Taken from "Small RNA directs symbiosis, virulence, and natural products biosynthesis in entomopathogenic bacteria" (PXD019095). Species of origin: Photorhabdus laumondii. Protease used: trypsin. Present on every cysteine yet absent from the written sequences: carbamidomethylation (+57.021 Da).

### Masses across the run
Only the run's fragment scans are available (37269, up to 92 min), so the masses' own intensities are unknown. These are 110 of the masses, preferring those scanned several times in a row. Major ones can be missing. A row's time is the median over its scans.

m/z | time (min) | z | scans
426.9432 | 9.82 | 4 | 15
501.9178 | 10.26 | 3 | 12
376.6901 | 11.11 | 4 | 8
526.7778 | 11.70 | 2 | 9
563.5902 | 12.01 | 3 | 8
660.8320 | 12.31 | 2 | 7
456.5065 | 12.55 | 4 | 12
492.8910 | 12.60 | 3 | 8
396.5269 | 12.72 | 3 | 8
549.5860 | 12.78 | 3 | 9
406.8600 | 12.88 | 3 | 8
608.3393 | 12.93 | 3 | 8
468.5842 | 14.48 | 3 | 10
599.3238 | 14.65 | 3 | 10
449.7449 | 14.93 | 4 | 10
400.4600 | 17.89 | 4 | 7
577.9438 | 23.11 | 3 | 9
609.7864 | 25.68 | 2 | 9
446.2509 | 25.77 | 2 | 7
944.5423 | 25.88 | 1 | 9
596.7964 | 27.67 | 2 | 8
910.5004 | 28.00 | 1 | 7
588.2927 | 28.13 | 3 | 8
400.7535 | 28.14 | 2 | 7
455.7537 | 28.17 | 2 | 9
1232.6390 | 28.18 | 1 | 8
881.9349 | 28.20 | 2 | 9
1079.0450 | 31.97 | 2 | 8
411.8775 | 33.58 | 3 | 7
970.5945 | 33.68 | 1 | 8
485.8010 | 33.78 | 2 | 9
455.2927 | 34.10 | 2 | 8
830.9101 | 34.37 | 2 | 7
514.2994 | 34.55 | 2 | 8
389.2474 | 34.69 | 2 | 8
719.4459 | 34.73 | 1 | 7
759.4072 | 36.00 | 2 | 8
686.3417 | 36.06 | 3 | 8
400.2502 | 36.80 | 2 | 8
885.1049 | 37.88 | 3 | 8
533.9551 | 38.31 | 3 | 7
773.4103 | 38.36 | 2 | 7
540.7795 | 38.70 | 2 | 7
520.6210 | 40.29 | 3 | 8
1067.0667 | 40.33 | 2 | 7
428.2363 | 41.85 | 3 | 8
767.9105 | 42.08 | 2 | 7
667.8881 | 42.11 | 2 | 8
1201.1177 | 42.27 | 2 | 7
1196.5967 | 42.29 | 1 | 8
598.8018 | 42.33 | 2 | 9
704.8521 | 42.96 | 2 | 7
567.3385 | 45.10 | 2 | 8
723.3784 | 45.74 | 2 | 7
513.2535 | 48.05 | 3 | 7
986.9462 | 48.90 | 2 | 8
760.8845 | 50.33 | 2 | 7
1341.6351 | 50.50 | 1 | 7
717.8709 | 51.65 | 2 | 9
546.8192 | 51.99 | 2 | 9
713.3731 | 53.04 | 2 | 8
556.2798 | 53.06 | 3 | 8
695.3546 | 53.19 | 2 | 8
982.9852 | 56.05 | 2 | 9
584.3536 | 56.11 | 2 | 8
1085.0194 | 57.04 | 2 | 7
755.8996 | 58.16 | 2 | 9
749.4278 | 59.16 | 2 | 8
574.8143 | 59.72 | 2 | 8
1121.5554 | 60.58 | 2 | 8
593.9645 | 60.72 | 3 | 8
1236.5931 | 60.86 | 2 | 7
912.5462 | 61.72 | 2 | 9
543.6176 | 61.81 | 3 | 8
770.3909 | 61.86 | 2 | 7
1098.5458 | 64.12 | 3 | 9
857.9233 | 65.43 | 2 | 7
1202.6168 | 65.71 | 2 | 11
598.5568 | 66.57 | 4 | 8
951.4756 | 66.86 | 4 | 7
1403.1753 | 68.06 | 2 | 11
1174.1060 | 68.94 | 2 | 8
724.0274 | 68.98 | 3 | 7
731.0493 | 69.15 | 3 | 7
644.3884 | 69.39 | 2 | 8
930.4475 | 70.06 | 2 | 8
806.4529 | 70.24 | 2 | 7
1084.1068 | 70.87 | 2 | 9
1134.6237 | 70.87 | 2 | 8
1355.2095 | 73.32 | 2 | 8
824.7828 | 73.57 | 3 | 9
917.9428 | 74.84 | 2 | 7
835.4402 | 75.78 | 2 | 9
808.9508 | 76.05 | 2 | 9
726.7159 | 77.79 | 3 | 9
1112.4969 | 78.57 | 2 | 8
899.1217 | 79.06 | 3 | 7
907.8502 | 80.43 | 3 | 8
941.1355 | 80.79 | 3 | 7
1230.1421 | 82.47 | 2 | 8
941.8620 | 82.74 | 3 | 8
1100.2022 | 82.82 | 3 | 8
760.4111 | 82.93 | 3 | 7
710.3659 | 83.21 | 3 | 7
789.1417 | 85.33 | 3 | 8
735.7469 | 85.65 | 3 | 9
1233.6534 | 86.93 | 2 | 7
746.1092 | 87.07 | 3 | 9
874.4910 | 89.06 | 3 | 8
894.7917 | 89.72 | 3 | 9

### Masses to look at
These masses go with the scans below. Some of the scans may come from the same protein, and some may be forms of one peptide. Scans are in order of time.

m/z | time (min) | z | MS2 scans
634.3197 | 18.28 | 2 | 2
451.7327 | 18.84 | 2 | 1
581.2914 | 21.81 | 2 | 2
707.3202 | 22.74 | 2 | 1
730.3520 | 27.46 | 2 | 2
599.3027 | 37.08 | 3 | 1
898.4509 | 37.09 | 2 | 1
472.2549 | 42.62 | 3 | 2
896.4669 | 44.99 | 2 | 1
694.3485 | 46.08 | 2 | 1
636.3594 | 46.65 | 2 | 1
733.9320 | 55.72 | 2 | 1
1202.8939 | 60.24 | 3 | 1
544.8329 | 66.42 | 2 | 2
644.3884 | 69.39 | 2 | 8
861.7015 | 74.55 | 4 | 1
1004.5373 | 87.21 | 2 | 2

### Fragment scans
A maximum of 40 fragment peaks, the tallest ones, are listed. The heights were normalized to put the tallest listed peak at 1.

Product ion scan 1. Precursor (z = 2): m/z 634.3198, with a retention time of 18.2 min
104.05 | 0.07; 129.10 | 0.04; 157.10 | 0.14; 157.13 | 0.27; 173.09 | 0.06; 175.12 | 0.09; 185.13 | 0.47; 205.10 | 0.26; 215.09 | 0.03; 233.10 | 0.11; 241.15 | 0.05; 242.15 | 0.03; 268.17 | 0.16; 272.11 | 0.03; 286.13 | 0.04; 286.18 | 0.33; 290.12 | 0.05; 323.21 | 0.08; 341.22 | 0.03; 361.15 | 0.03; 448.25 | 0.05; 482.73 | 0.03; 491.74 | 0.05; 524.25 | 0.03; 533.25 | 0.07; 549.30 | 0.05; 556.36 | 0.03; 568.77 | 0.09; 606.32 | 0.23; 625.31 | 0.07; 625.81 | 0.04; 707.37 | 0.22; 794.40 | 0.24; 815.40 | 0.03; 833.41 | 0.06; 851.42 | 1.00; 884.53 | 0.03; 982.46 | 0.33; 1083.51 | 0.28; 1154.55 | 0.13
Best candidate: IATMGSTGTSSVR
Match probability: 99%
Annotation: 104.05 = imm. M | 157.13 = a2 | 173.09 = internal-AT | 175.12 = y1 | 185.13 = b2 | 205.10 = internal-TM-CO | 215.09 = internal-TM-H2O | 233.10 = internal-TM | 268.17 = b3-H2O | 272.11 = internal-TMG-H2O | 286.18 = b3 | 290.12 = internal-TMG | 361.15 = internal-ATMG | 448.25 = y4 | 482.73 = y10-H2O(2+) | 491.74 = y10(2+) | 533.25 = y11-H2O(2+) | 549.30 = y5 | 568.77 = y12-H2O(2+) | 606.32 = y6 | 625.31 = precursor-H2O(2+) | 625.81 = precursor-NH3(2+) | 707.37 = y7 | 794.40 = y8 | 833.41 = y9-H2O | 851.42 = y9 | 982.46 = y10 | 1083.51 = y11 | 1154.55 = y12

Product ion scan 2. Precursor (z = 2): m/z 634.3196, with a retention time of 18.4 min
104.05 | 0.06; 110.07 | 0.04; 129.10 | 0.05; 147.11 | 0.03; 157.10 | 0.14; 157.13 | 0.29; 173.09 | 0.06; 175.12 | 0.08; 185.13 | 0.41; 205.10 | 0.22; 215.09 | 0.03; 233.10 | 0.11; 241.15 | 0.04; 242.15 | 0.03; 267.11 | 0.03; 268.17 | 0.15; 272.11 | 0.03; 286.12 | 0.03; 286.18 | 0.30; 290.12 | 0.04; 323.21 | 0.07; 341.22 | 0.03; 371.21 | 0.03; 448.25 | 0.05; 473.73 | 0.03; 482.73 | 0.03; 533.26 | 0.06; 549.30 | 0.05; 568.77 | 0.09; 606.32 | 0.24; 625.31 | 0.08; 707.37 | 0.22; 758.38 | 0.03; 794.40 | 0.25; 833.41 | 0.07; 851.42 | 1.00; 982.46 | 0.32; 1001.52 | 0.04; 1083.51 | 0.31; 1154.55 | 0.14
The same precursor as scan 1 and at about the same time. Shared peaks include scan 1's y5, y6, y7, y8, y9, y10, y11 and y12.
Best candidate: IATMGSTGTSSVR
Match probability: 99%
Annotation: 104.05 = imm. M | 157.13 = a2 | 173.09 = internal-AT | 175.12 = y1 | 185.13 = b2 | 205.10 = internal-TM-CO | 215.09 = internal-TM-H2O | 233.10 = internal-TM | 268.17 = b3-H2O | 272.11 = internal-TMG-H2O | 286.18 = b3 | 290.12 = internal-TMG | 448.25 = y4 | 482.73 = y10-H2O(2+) | 533.26 = y11-H2O(2+) | 549.30 = y5 | 568.77 = y12-H2O(2+) | 606.32 = y6 | 625.31 = precursor-H2O(2+) | 707.37 = y7 | 794.40 = y8 | 833.41 = y9-H2O | 851.42 = y9 | 982.46 = y10 | 1083.51 = y11 | 1154.55 = y12

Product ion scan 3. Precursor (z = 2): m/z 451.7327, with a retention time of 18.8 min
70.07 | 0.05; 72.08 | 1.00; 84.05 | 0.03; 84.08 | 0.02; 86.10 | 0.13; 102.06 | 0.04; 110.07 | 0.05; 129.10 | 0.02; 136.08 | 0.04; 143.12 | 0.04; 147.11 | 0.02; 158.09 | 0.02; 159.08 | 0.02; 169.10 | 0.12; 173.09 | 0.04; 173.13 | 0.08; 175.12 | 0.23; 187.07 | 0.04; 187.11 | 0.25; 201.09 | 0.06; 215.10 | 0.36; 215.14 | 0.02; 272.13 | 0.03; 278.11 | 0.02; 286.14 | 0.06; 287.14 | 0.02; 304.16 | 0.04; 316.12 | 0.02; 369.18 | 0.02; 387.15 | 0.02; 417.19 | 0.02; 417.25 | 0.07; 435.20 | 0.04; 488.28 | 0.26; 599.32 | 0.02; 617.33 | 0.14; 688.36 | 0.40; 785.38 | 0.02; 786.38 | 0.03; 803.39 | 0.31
Best candidate: VDAEALER
Match probability: 99%
Annotation: 72.08 = imm. V | 84.05 = imm. E-H2O | 86.10 = imm. L/I | 102.06 = imm. E | 158.09 = y1-NH3 | 159.08 = internal-DA-CO | 173.09 = internal-AE-CO | 175.12 = y1 | 187.07 = internal-DA | 187.11 = a2 | 201.09 = internal-AE | 215.10 = b2 | 286.14 = b3 | 287.14 = y2-NH3 | 304.16 = y2 | 316.12 = internal-DAE | 387.15 = internal-DAEA | 417.25 = y3 | 488.28 = y4 | 617.33 = y5 | 688.36 = y6 | 785.38 = y7-H2O | 803.39 = y7

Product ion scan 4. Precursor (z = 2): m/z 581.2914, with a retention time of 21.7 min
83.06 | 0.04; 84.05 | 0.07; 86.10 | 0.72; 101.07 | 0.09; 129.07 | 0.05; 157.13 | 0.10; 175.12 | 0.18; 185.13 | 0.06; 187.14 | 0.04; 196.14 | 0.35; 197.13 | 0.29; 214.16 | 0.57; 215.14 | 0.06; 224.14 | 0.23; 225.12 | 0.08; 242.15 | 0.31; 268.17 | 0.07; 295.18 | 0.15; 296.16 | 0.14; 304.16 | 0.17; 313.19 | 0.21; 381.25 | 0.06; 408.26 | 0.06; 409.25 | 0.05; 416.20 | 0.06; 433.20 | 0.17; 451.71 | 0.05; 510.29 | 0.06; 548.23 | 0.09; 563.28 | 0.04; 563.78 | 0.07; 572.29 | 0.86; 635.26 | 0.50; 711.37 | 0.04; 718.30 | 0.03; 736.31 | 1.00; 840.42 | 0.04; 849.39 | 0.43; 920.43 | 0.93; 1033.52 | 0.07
Best candidate: QLALTSDEER
Match probability: 99%
Annotation: 84.05 = imm. E-H2O | 86.10 = imm. L/I | 101.07 = a1 | 157.13 = internal-LA-CO | 175.12 = y1 | 185.13 = internal-LA | 187.14 = internal-LT-CO | 197.13 = internal-LT-H2O | 214.16 = a2 | 215.14 = internal-LT | 224.14 = b2-H2O | 225.12 = b2-NH3 | 242.15 = b2 | 295.18 = b3-H2O | 296.16 = b3-NH3 | 304.16 = y2 | 313.19 = b3 | 408.26 = b4-H2O | 409.25 = b4-NH3 | 416.20 = y7-H2O(2+) | 433.20 = y3 | 451.71 = y8-H2O(2+) | 510.29 = b5-NH3 | 548.23 = y4 | 572.29 = precursor-H2O(2+) | 635.26 = y5 | 711.37 = b7-H2O | 718.30 = y6-H2O | 736.31 = y6 | 840.42 = b8-H2O | 849.39 = y7 | 920.43 = y8 | 1033.52 = y9

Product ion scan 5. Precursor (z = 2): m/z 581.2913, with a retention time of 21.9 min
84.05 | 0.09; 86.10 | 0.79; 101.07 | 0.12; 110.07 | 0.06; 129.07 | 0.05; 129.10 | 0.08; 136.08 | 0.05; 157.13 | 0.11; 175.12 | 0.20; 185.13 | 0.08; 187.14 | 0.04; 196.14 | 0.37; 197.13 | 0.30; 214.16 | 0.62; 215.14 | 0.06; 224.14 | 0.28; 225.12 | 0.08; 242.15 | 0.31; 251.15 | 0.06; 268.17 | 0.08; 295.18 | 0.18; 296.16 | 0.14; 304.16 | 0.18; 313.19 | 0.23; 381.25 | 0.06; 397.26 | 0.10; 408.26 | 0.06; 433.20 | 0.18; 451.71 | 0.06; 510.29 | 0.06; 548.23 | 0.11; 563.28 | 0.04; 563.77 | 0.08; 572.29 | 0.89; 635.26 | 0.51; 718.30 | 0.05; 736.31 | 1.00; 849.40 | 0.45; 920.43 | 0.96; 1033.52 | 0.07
Same precursor as scan 4 and at about the same time. Shared peaks include that scan's y2, y3, y4, y5, y6, y7, y8 and y9.
Best candidate: QLALTSDEER
Match probability: 99%
Annotation: 84.05 = imm. E-H2O | 86.10 = imm. L/I | 101.07 = a1 | 157.13 = internal-LA-CO | 175.12 = y1 | 185.13 = internal-LA | 187.14 = internal-LT-CO | 197.13 = internal-LT-H2O | 214.16 = a2 | 215.14 = internal-LT | 224.14 = b2-H2O | 225.12 = b2-NH3 | 242.15 = b2 | 295.18 = b3-H2O | 296.16 = b3-NH3 | 304.16 = y2 | 313.19 = b3 | 408.26 = b4-H2O | 433.20 = y3 | 451.71 = y8-H2O(2+) | 510.29 = b5-NH3 | 548.23 = y4 | 572.29 = precursor-H2O(2+) | 635.26 = y5 | 718.30 = y6-H2O | 736.31 = y6 | 849.40 = y7 | 920.43 = y8 | 1033.52 = y9

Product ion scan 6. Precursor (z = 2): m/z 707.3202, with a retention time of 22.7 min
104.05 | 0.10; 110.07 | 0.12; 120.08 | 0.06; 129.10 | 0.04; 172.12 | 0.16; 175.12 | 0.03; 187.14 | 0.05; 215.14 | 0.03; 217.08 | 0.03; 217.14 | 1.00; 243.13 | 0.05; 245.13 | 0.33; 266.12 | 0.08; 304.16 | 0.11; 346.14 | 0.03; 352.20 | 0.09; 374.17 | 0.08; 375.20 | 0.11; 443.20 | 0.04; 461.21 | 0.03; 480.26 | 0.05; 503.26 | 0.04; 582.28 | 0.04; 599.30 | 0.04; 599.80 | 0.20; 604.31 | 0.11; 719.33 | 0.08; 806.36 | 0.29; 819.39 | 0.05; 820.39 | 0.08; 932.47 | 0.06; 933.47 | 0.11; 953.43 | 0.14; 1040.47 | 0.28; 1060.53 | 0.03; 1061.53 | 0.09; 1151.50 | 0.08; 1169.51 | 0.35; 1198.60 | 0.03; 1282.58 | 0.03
Best candidate: MIESFSDTQGGNK
Match probability: 99%
Annotation: 104.05 = imm. M | 120.08 = imm. F | 129.10 = y1-H2O | 217.08 = internal-ES | 217.14 = a2 | 243.13 = internal-IE | 245.13 = b2 | 374.17 = b3 | 375.20 = y4 | 443.20 = b4-H2O | 461.21 = b4 | 503.26 = y5 | 604.31 = y6 | 719.33 = y7 | 806.36 = y8 | 953.43 = y9 | 1040.47 = y10 | 1151.50 = y11-H2O | 1169.51 = y11 | 1282.58 = y12
Another precursor seems to contribute: TIHQILTGEDER [z=2] - 175.12 = y1 | 215.14 = b2 | 304.16 = y2 | 352.20 = b3 | 480.26 = b4 | 819.39 = y7 | 932.47 = y8 | 1060.53 = y9

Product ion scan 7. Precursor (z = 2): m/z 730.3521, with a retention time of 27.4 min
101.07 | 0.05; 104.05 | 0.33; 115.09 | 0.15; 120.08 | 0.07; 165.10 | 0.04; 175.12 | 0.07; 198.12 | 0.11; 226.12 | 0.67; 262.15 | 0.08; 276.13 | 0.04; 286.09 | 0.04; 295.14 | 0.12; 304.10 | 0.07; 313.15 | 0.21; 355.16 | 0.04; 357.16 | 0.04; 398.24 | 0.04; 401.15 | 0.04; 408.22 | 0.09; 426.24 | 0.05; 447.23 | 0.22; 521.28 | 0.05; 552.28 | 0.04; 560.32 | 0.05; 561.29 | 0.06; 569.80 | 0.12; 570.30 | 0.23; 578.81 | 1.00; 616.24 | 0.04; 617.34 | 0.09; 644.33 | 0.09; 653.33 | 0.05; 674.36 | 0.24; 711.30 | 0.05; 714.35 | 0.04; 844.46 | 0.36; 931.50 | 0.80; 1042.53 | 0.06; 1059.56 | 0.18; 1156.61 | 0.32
Best candidate: GDMPQSIGGGIGQSR
Match probability: 99%
Annotation: 101.07 = imm. Q | 104.05 = imm. M | 175.12 = y1 | 198.12 = internal-PQ-CO | 226.12 = internal-PQ | 262.15 = y2 | 286.09 = b3-H2O | 295.14 = internal-PQS-H2O | 304.10 = b3 | 313.15 = internal-PQS | 357.16 = internal-MPQ | 401.15 = b4 | 426.24 = internal-PQSI | 447.23 = y4 | 521.28 = y11-H2O(2+) | 560.32 = y5 | 569.80 = y12-H2O(2+) | 570.30 = y12-NH3(2+) | 578.81 = y12(2+) | 616.24 = b6 | 617.34 = y6 | 644.33 = y13(2+) | 674.36 = y7 | 714.35 = y8-NH3 | 844.46 = y9 | 931.50 = y10 | 1042.53 = y11-NH3 | 1059.56 = y11 | 1156.61 = y12

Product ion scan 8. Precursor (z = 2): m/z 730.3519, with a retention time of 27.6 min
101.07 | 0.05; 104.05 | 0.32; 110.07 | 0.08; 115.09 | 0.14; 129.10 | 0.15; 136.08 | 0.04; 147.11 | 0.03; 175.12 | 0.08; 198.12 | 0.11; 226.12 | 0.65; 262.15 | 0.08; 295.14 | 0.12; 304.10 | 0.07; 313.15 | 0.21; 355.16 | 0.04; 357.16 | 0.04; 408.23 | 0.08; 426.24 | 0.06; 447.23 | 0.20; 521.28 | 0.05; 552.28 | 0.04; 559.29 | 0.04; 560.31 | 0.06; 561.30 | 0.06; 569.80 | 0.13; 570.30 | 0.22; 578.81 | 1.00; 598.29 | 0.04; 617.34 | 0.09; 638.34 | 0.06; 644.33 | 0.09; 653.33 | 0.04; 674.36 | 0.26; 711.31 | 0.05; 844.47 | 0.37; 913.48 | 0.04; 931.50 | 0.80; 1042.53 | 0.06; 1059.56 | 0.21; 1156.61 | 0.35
Same precursor as scan 7 and at about the same time. Recurring here: that scan's y6, y7, y9, y10, y11, y12, y12(2+) and y13(2+).
Best candidate: GDMPQSIGGGIGQSR
Match probability: 99%
Annotation: 101.07 = imm. Q | 104.05 = imm. M | 175.12 = y1 | 198.12 = internal-PQ-CO | 226.12 = internal-PQ | 262.15 = y2 | 295.14 = internal-PQS-H2O | 304.10 = b3 | 313.15 = internal-PQS | 357.16 = internal-MPQ | 426.24 = internal-PQSI | 447.23 = y4 | 521.28 = y11-H2O(2+) | 560.31 = y5 | 569.80 = y12-H2O(2+) | 570.30 = y12-NH3(2+) | 578.81 = y12(2+) | 617.34 = y6 | 644.33 = y13(2+) | 674.36 = y7 | 711.31 = b7-H2O | 844.47 = y9 | 913.48 = y10-H2O | 931.50 = y10 | 1042.53 = y11-NH3 | 1059.56 = y11 | 1156.61 = y12

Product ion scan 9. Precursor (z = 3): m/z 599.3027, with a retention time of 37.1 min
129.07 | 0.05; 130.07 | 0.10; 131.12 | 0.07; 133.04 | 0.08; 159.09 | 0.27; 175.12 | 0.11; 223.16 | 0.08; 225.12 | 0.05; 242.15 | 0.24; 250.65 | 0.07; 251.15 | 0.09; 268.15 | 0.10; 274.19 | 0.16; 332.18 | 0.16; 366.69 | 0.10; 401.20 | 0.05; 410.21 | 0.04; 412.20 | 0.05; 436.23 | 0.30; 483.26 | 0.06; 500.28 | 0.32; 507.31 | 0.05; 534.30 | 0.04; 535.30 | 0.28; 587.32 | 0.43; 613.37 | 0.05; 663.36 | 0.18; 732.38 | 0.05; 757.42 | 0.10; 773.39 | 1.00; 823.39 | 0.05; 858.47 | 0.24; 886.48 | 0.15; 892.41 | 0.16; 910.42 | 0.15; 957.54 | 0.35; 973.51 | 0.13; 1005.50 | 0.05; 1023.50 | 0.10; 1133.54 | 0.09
Best candidate: HIGQVQCSIWSPEVR
Match probability: 99%
Annotation: 133.04 = imm. C(cam) | 159.09 = imm. W | 175.12 = y1 | 223.16 = a2 | 250.65 = y4(2+) | 251.15 = b2 | 268.15 = b5(2+) | 274.19 = y2 | 332.18 = b6(2+) | 412.20 = b7(2+) | 436.23 = b4 | 483.26 = y4-NH3 | 500.28 = y4 | 507.31 = a5 | 535.30 = b5 | 587.32 = y5 | 663.36 = b6 | 773.39 = y6 | 823.39 = b7 | 886.48 = y7 | 892.41 = b8-H2O | 910.42 = b8 | 973.51 = y8 | 1005.50 = b9-H2O | 1023.50 = b9 | 1133.54 = y9

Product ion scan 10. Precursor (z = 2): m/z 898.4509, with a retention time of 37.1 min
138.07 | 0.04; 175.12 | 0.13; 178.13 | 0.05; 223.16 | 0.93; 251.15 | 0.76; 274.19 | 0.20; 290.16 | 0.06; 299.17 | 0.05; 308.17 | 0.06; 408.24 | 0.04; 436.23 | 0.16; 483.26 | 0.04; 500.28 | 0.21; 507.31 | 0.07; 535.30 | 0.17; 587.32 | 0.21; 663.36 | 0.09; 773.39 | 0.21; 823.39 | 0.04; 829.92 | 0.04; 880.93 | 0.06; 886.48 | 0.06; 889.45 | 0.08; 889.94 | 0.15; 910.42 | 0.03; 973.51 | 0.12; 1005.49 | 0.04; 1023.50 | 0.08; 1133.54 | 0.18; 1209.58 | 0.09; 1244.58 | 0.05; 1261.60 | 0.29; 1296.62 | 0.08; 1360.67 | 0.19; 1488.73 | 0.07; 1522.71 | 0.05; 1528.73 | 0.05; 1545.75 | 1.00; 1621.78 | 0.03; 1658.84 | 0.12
The same neutral mass as scan 9, in a different charge state and at about the same time. Shared peaks include scan 9's y1, y2, y4, y5, y6, y7, y8 and y9.
Best candidate: HIGQVQCSIWSPEVR
Match probability: 99%
Annotation: 175.12 = y1 | 223.16 = a2 | 251.15 = b2 | 274.19 = y2 | 290.16 = b3-H2O | 299.17 = internal-IGQ | 308.17 = b3 | 408.24 = a4 | 436.23 = b4 | 483.26 = y4-NH3 | 500.28 = y4 | 507.31 = a5 | 535.30 = b5 | 587.32 = y5 | 663.36 = b6 | 773.39 = y6 | 823.39 = b7 | 829.92 = y14(2+) | 886.48 = y7 | 889.45 = precursor-H2O(2+) | 889.94 = precursor-NH3(2+) | 910.42 = b8 | 973.51 = y8 | 1005.49 = b9-H2O | 1023.50 = b9 | 1133.54 = y9 | 1209.58 = b10 | 1244.58 = y10-NH3 | 1261.60 = y10 | 1296.62 = b11 | 1360.67 = y11 | 1488.73 = y12 | 1522.71 = b13 | 1528.73 = y13-NH3 | 1545.75 = y13 | 1621.78 = b14 | 1658.84 = y14

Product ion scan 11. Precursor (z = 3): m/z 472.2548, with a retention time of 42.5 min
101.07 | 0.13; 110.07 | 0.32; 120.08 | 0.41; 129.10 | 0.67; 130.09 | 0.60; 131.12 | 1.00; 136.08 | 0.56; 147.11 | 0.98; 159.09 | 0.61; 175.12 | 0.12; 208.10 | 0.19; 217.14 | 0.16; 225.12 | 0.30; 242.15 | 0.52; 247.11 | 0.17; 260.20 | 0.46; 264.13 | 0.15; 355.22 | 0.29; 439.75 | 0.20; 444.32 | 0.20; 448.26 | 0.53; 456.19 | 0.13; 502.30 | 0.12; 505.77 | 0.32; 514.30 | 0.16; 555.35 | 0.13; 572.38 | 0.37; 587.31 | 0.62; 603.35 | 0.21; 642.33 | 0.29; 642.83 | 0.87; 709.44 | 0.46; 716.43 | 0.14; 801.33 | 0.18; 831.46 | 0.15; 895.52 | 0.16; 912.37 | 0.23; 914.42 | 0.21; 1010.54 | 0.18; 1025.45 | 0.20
Best candidate: LQYDWHQALLK
Match probability: 99%
Annotation: 101.07 = imm. Q | 110.07 = imm. H | 129.10 = y1-H2O | 130.09 = y1-NH3 | 136.08 = imm. Y | 147.11 = y1 | 159.09 = imm. W | 225.12 = b2-NH3 | 242.15 = b2 | 260.20 = y2 | 355.22 = y6(2+) | 439.75 = y7-NH3(2+) | 444.32 = y4 | 448.26 = y7(2+) | 505.77 = y8(2+) | 555.35 = y5-NH3 | 572.38 = y5 | 587.31 = y9(2+) | 642.33 = y10-H2O(2+) | 642.83 = y10-NH3(2+) | 709.44 = y6 | 895.52 = y7 | 1010.54 = y8 | 1025.45 = b8-NH3

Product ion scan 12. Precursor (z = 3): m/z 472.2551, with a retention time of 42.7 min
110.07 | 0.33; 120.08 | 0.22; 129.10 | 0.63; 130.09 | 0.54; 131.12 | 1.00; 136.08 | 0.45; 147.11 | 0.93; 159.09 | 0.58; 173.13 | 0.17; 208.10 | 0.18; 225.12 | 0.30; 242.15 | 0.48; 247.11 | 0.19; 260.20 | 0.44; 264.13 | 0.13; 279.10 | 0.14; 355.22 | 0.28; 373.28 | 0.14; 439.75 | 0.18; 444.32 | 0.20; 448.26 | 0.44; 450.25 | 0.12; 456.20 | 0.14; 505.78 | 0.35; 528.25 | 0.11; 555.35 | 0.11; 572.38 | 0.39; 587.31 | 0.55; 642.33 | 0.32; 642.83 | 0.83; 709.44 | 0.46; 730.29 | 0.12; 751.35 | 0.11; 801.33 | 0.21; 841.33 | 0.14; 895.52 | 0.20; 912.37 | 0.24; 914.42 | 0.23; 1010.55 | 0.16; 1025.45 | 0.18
Same precursor as scan 11 and at about the same time. The peaks in common include scan 11's y5, y6, y6(2+), y7, y7(2+), y8, y8(2+) and y9(2+).
Best candidate: LQYDWHQALLK
Match probability: 99%
Annotation: 110.07 = imm. H | 129.10 = y1-H2O | 130.09 = y1-NH3 | 136.08 = imm. Y | 147.11 = y1 | 159.09 = imm. W | 225.12 = b2-NH3 | 242.15 = b2 | 260.20 = y2 | 279.10 = internal-YD | 355.22 = y6(2+) | 373.28 = y3 | 439.75 = y7-NH3(2+) | 444.32 = y4 | 448.26 = y7(2+) | 450.25 = internal-HQAL | 505.78 = y8(2+) | 555.35 = y5-NH3 | 572.38 = y5 | 587.31 = y9(2+) | 642.33 = y10-H2O(2+) | 642.83 = y10-NH3(2+) | 709.44 = y6 | 895.52 = y7 | 1010.55 = y8 | 1025.45 = b8-NH3

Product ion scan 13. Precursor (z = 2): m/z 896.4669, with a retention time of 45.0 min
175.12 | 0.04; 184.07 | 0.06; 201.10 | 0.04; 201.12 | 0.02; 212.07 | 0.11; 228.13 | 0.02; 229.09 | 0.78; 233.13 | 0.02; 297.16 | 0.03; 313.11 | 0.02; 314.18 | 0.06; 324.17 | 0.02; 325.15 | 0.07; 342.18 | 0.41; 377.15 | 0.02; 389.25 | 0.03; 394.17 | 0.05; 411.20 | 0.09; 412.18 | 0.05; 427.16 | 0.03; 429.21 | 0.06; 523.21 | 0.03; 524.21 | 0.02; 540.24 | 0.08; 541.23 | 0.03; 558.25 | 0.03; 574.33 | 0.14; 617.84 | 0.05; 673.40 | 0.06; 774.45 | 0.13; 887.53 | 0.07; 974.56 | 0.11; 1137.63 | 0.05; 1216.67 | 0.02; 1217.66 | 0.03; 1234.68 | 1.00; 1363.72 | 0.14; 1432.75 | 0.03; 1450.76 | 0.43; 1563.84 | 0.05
Best candidate: NNISEPYSLTVGQTLR
Match probability: 99%
Annotation: 175.12 = y1 | 201.10 = a2 | 201.12 = internal-IS | 212.07 = b2-NH3 | 228.13 = internal-NI | 229.09 = b2 | 314.18 = a3 | 324.17 = b3-H2O | 325.15 = b3-NH3 | 342.18 = b3 | 389.25 = y3 | 411.20 = b4-H2O | 412.18 = b4-NH3 | 429.21 = b4 | 540.24 = b5-H2O | 541.23 = b5-NH3 | 558.25 = b5 | 574.33 = y5 | 617.84 = y11(2+) | 673.40 = y6 | 774.45 = y7 | 887.53 = y8 | 974.56 = y9 | 1137.63 = y10 | 1216.67 = y11-H2O | 1217.66 = y11-NH3 | 1234.68 = y11 | 1363.72 = y12 | 1432.75 = y13-H2O | 1450.76 = y13 | 1563.84 = y14

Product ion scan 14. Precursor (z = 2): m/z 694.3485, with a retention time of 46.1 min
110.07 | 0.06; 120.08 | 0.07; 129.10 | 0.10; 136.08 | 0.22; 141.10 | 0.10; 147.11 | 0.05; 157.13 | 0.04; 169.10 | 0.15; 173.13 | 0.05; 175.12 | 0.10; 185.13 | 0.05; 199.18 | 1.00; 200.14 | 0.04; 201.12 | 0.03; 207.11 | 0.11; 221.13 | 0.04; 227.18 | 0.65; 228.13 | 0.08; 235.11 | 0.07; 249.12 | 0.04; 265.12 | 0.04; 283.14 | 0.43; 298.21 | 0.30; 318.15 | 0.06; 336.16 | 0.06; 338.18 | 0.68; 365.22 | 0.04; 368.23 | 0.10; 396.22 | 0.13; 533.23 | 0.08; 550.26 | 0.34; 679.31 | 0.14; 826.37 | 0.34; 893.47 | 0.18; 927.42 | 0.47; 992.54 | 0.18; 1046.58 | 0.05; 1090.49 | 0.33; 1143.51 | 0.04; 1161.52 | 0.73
Best candidate: LIAYTFEPDYR
Match probability: 99%
Annotation: 120.08 = imm. F | 136.08 = imm. Y | 157.13 = internal-IA-CO | 175.12 = y1 | 185.13 = internal-IA | 199.18 = a2 | 207.11 = internal-AY-CO | 221.13 = internal-TF-CO | 227.18 = b2 | 235.11 = internal-AY | 249.12 = internal-TF | 265.12 = internal-YT | 298.21 = b3 | 318.15 = internal-AYT-H2O | 336.16 = internal-AYT | 338.18 = y2 | 533.23 = y4-NH3 | 550.26 = y4 | 679.31 = y5 | 826.37 = y6 | 927.42 = y7 | 1090.49 = y8 | 1143.51 = y9-H2O | 1161.52 = y9

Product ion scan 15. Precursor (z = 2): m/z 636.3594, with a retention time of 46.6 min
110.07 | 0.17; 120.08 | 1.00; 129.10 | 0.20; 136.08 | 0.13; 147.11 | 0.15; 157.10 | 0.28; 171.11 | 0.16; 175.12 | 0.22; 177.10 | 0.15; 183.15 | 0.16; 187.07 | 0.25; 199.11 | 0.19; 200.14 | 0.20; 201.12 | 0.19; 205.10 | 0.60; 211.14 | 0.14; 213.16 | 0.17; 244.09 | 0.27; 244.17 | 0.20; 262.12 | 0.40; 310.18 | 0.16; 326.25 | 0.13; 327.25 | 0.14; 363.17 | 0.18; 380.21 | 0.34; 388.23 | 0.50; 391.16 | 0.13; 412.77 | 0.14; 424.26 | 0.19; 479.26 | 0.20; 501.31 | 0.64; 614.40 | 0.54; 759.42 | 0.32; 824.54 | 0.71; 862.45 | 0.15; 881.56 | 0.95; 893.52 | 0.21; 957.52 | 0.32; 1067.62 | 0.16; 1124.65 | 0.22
Best candidate: FGGEGPIIIGGVR
Match probability: 99%
Annotation: 120.08 = imm. F | 129.10 = internal-GV-CO | 157.10 = internal-GV | 171.11 = internal-IG | 175.12 = y1 | 177.10 = a2 | 183.15 = internal-PI-CO | 187.07 = internal-GE | 205.10 = b2 | 211.14 = internal-PI | 244.09 = internal-GGE | 262.12 = b3 | 363.17 = a4 | 388.23 = y4 | 391.16 = b4 | 412.77 = y8(2+) | 501.31 = y5 | 614.40 = y6 | 824.54 = y8 | 881.56 = y9 | 1067.62 = y11 | 1124.65 = y12

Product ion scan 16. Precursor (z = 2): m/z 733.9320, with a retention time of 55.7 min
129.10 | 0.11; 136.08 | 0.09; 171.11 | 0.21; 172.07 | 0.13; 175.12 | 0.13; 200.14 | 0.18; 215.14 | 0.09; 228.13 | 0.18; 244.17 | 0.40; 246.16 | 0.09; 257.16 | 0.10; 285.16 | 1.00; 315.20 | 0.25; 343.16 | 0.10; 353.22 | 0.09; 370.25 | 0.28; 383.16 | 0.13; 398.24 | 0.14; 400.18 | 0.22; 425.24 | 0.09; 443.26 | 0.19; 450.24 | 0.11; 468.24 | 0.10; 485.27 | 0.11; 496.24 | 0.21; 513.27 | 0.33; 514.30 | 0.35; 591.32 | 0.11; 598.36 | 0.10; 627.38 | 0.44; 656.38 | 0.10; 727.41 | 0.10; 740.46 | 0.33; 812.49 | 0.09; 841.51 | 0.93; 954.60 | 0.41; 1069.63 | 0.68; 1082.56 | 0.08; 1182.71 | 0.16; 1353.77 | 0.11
Best candidate: IGNLDITIIAQAPK
Match probability: 99%
Annotation: 129.10 = y1-H2O | 171.11 = b2 | 172.07 = internal-GN | 200.14 = internal-NL-CO | 215.14 = internal-IT | 228.13 = internal-NL | 244.17 = y2 | 257.16 = a3 | 285.16 = b3 | 315.20 = y3 | 343.16 = internal-NLD | 370.25 = a4 | 398.24 = b4 | 400.18 = internal-GNLD | 443.26 = y4 | 485.27 = a5 | 496.24 = b5-NH3 | 513.27 = b5 | 514.30 = y5 | 627.38 = y6 | 740.46 = y7 | 841.51 = y8 | 954.60 = y9 | 1069.63 = y10 | 1182.71 = y11 | 1353.77 = y13

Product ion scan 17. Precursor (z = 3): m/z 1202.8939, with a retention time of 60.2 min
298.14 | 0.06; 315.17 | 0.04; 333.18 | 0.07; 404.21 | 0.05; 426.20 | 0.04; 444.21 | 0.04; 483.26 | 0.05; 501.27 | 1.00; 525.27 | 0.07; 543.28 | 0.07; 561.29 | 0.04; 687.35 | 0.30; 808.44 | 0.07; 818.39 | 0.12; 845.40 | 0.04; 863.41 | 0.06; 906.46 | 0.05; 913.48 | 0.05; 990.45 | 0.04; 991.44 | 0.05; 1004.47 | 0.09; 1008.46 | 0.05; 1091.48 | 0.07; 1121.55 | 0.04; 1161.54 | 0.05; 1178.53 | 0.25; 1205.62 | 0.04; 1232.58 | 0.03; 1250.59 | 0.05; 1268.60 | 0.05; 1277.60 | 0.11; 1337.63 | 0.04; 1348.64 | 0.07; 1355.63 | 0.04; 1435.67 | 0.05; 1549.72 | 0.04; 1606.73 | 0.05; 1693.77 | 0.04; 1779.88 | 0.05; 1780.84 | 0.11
Best candidate: ATTSTVSNTYLESPTTTASSGNSAVSSWMWPAEGK
Match probability: 99%
Annotation: 298.14 = internal-PAE | 315.17 = y3-H2O | 333.18 = y3 | 404.21 = y4 | 444.21 = b5-H2O | 483.26 = y5-H2O | 501.27 = y5 | 543.28 = b6-H2O | 561.29 = b6 | 687.35 = y6 | 818.39 = y7 | 845.40 = b9-H2O | 863.41 = b9 | 1004.47 = y8 | 1008.46 = b10-H2O | 1121.55 = b11-H2O | 1178.53 = y10 | 1250.59 = b12-H2O | 1268.60 = b12 | 1277.60 = y11 | 1337.63 = b13-H2O | 1348.64 = y12 | 1355.63 = b13 | 1435.67 = y13 | 1549.72 = y14 | 1606.73 = y15 | 1693.77 = y16

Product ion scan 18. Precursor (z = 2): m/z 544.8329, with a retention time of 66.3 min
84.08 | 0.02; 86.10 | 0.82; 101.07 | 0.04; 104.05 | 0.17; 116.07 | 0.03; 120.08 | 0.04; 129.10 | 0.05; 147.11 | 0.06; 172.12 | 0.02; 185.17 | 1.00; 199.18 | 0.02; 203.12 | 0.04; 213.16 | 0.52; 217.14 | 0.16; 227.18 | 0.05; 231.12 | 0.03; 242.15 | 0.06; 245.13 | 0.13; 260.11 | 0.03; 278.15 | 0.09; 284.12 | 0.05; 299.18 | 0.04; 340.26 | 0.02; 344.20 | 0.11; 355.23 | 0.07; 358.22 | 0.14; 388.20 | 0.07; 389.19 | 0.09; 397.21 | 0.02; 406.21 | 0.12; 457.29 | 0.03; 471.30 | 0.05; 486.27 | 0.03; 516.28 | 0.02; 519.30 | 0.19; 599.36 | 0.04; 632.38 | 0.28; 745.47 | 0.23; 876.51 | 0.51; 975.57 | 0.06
Best candidate: LVMLLLQMK
Match probability: 99%
Annotation: 84.08 = imm. K-NH3 | 86.10 = imm. L/I | 101.07 = imm. Q | 104.05 = imm. M | 129.10 = y1-H2O | 147.11 = y1 | 185.17 = a2 | 199.18 = internal-LL-CO | 203.12 = internal-VM-CO | 213.16 = b2 | 217.14 = internal-ML-CO | 227.18 = internal-LL | 231.12 = internal-VM | 242.15 = internal-LQ | 245.13 = internal-ML | 260.11 = internal-QM | 278.15 = y2 | 340.26 = internal-LLL | 344.20 = b3 | 355.23 = internal-LLQ | 358.22 = internal-MLL | 388.20 = y3-H2O | 389.19 = y3-NH3 | 406.21 = y3 | 457.29 = b4 | 471.30 = internal-MLLL | 486.27 = internal-LLQM | 519.30 = y4 | 632.38 = y5 | 745.47 = y6 | 876.51 = y7 | 975.57 = y8

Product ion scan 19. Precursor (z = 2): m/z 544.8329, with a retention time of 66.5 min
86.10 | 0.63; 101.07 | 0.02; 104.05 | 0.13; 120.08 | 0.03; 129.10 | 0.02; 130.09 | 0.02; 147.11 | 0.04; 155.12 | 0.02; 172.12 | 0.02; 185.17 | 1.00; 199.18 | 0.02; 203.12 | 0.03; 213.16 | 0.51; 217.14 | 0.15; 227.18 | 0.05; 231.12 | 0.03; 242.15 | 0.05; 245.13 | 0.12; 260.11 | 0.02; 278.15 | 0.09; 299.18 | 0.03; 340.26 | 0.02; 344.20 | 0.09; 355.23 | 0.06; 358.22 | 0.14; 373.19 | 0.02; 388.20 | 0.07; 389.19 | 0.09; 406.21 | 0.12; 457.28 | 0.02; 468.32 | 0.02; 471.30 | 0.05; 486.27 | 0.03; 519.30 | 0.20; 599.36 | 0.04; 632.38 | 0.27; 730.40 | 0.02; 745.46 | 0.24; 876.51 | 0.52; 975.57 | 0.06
Same precursor as scan 18 and at about the same time. The peaks in common include scan 18's y1, y2, y3, y4, y5, y6, y7 and y8.
Best candidate: LVMLLLQMK
Match probability: 99%
Annotation: 86.10 = imm. L/I | 101.07 = imm. Q | 104.05 = imm. M | 129.10 = y1-H2O | 130.09 = y1-NH3 | 147.11 = y1 | 185.17 = a2 | 199.18 = internal-LL-CO | 203.12 = internal-VM-CO | 213.16 = b2 | 217.14 = internal-ML-CO | 227.18 = internal-LL | 231.12 = internal-VM | 242.15 = internal-LQ | 245.13 = internal-ML | 260.11 = internal-QM | 278.15 = y2 | 340.26 = internal-LLL | 344.20 = b3 | 355.23 = internal-LLQ | 358.22 = internal-MLL | 373.19 = internal-LQM | 388.20 = y3-H2O | 389.19 = y3-NH3 | 406.21 = y3 | 457.28 = b4 | 468.32 = internal-LLLQ | 471.30 = internal-MLLL | 486.27 = internal-LLQM | 519.30 = y4 | 632.38 = y5 | 745.46 = y6 | 876.51 = y7 | 975.57 = y8

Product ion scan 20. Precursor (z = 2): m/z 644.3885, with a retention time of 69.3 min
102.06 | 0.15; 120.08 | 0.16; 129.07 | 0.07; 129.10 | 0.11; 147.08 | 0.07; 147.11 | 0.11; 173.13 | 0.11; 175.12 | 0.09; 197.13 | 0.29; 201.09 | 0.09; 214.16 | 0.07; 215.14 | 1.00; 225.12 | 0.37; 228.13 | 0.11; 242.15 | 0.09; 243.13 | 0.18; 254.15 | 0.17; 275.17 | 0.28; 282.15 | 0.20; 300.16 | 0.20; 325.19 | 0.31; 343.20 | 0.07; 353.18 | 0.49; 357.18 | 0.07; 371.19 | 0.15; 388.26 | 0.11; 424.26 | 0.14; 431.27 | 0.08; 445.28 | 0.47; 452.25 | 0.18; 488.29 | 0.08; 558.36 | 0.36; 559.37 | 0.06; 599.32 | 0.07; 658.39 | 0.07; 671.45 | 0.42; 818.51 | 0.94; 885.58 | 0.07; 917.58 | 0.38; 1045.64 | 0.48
Best candidate: ELGAVFLIGIGAK
Match probability: 99%
Annotation: 102.06 = a1 | 120.08 = imm. F | 129.07 = internal-GA | 129.10 = y1-H2O | 147.11 = y1 | 215.14 = a2 | 225.12 = b2-H2O | 228.13 = internal-GAV | 242.15 = internal-LGA | 243.13 = b2 | 275.17 = y3 | 282.15 = b3-H2O | 300.16 = b3 | 343.20 = a4 | 353.18 = b4-H2O | 371.19 = b4 | 388.26 = y4 | 431.27 = internal-AVFL | 445.28 = y5 | 452.25 = b5-H2O | 558.36 = y6 | 559.37 = y6 13C | 599.32 = b6-H2O | 671.45 = y7 | 818.51 = y8 | 917.58 = y9 | 1045.64 = y11

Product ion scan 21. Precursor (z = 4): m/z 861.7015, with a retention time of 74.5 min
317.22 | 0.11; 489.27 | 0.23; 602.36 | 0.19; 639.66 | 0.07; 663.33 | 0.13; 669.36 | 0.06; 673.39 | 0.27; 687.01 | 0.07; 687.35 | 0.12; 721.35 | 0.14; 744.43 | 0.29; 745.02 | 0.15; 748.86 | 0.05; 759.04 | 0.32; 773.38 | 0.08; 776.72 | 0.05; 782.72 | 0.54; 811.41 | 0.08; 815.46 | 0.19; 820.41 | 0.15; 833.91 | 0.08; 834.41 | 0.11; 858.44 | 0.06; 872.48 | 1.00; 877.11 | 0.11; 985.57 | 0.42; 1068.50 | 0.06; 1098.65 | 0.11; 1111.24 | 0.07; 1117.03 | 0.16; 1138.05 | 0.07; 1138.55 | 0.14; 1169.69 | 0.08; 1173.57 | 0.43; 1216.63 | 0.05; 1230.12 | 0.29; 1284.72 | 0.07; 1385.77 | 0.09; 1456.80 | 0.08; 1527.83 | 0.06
Best candidate: IPYEQGLLAHSDGDVALHAATDALLGAAALGDIGK
Match probability: 99%
Annotation: 317.22 = y3 | 489.27 = y5 | 602.36 = y6 | 639.66 = b18(3+) | 663.33 = b19(3+) | 673.39 = y7 | 687.01 = b20(3+) | 687.35 = b20(3+) 13C | 744.43 = y8 | 748.86 = b14(2+) | 759.04 = b22(3+) | 782.72 = b23(3+) | 815.46 = y9 | 820.41 = b24(3+) | 833.91 = b16(2+) | 834.41 = b16(2+) 13C | 872.48 = y10 | 877.11 = b26(3+) | 1098.65 = y12 | 1138.05 = b22(2+) | 1138.55 = b22(2+) 13C | 1169.69 = y13 | 1173.57 = b23(2+) | 1230.12 = b24(2+) | 1284.72 = y14 | 1385.77 = y15 | 1456.80 = y16 | 1527.83 = y17

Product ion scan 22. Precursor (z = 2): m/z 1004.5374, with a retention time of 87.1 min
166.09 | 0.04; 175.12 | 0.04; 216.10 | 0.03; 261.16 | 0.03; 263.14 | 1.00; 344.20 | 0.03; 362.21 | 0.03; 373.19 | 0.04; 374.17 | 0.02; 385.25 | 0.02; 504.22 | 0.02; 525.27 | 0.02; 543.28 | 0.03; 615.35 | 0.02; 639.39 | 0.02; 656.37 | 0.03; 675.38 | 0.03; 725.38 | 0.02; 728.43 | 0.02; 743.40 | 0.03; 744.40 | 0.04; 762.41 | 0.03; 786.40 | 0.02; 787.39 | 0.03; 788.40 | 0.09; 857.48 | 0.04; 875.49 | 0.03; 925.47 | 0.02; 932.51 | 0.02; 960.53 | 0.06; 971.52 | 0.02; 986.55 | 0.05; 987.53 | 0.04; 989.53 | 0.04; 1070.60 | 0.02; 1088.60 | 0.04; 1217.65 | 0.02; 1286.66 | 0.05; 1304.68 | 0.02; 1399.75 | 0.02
Best candidate: no reliable match

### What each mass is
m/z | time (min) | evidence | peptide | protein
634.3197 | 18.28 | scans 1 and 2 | IATMGSTGTSSVR | nlpD
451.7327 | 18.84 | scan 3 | VDAEALER | asnA
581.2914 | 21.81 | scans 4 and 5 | QLALTSDEER | asnA
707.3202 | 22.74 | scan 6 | MIESFSDTQGGNK | nlpD
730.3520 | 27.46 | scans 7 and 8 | GDMPQSIGGGIGQSR | asnA
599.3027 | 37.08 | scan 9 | HIGQVQCSIWSPEVR | asnA
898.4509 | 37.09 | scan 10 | HIGQVQCSIWSPEVR | asnA
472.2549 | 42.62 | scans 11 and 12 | LQYDWHQALLK | asnA
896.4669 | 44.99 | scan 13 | NNISEPYSLTVGQTLR | nlpD
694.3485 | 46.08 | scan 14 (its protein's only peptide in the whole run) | LIAYTFEPDYR | Methyltransferase domain-containing protein (A0A6L9JKV0) (rests on one peptide)
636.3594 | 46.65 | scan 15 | FGGEGPIIIGGVR | ispF
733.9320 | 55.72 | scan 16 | IGNLDITIIAQAPK | ispF
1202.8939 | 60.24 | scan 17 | ATTSTVSNTYLESPTTTASSGNSAVSSWMWPAEGK | nlpD
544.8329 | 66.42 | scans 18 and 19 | LVMLLLQMK | asnA
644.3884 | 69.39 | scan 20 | ELGAVFLIGIGAK | asnA
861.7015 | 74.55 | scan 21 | IPYEQGLLAHSDGDVALHAATDALLGAAALGDIGK | ispF
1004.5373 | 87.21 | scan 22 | no label | -

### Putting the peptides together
- Scans 1, 2, 6, 13 and 17: 4 peptides of Murein hydrolase activator NlpD (nlpD, A0A6L9JNL1). These scans cover residues 126-141, 185-232 and 298-310 of its 331 residues.
- Scans 3, 4, 5, 7, 8, 9, 10, 11, 12, 18, 19 and 20: 7 peptides of Aspartate--ammonia ligase (asnA, Q7NA83). These scans cover residues 192-204 and 256-323 of its 330 residues.
- Scans 15, 16 and 21: 3 peptides of 2-C-methyl-D-erythritol 2,4-cyclodiphosphate synthase (ispF, Q7N8K6). These scans cover residues 12-59 and 91-104 of its 157 residues.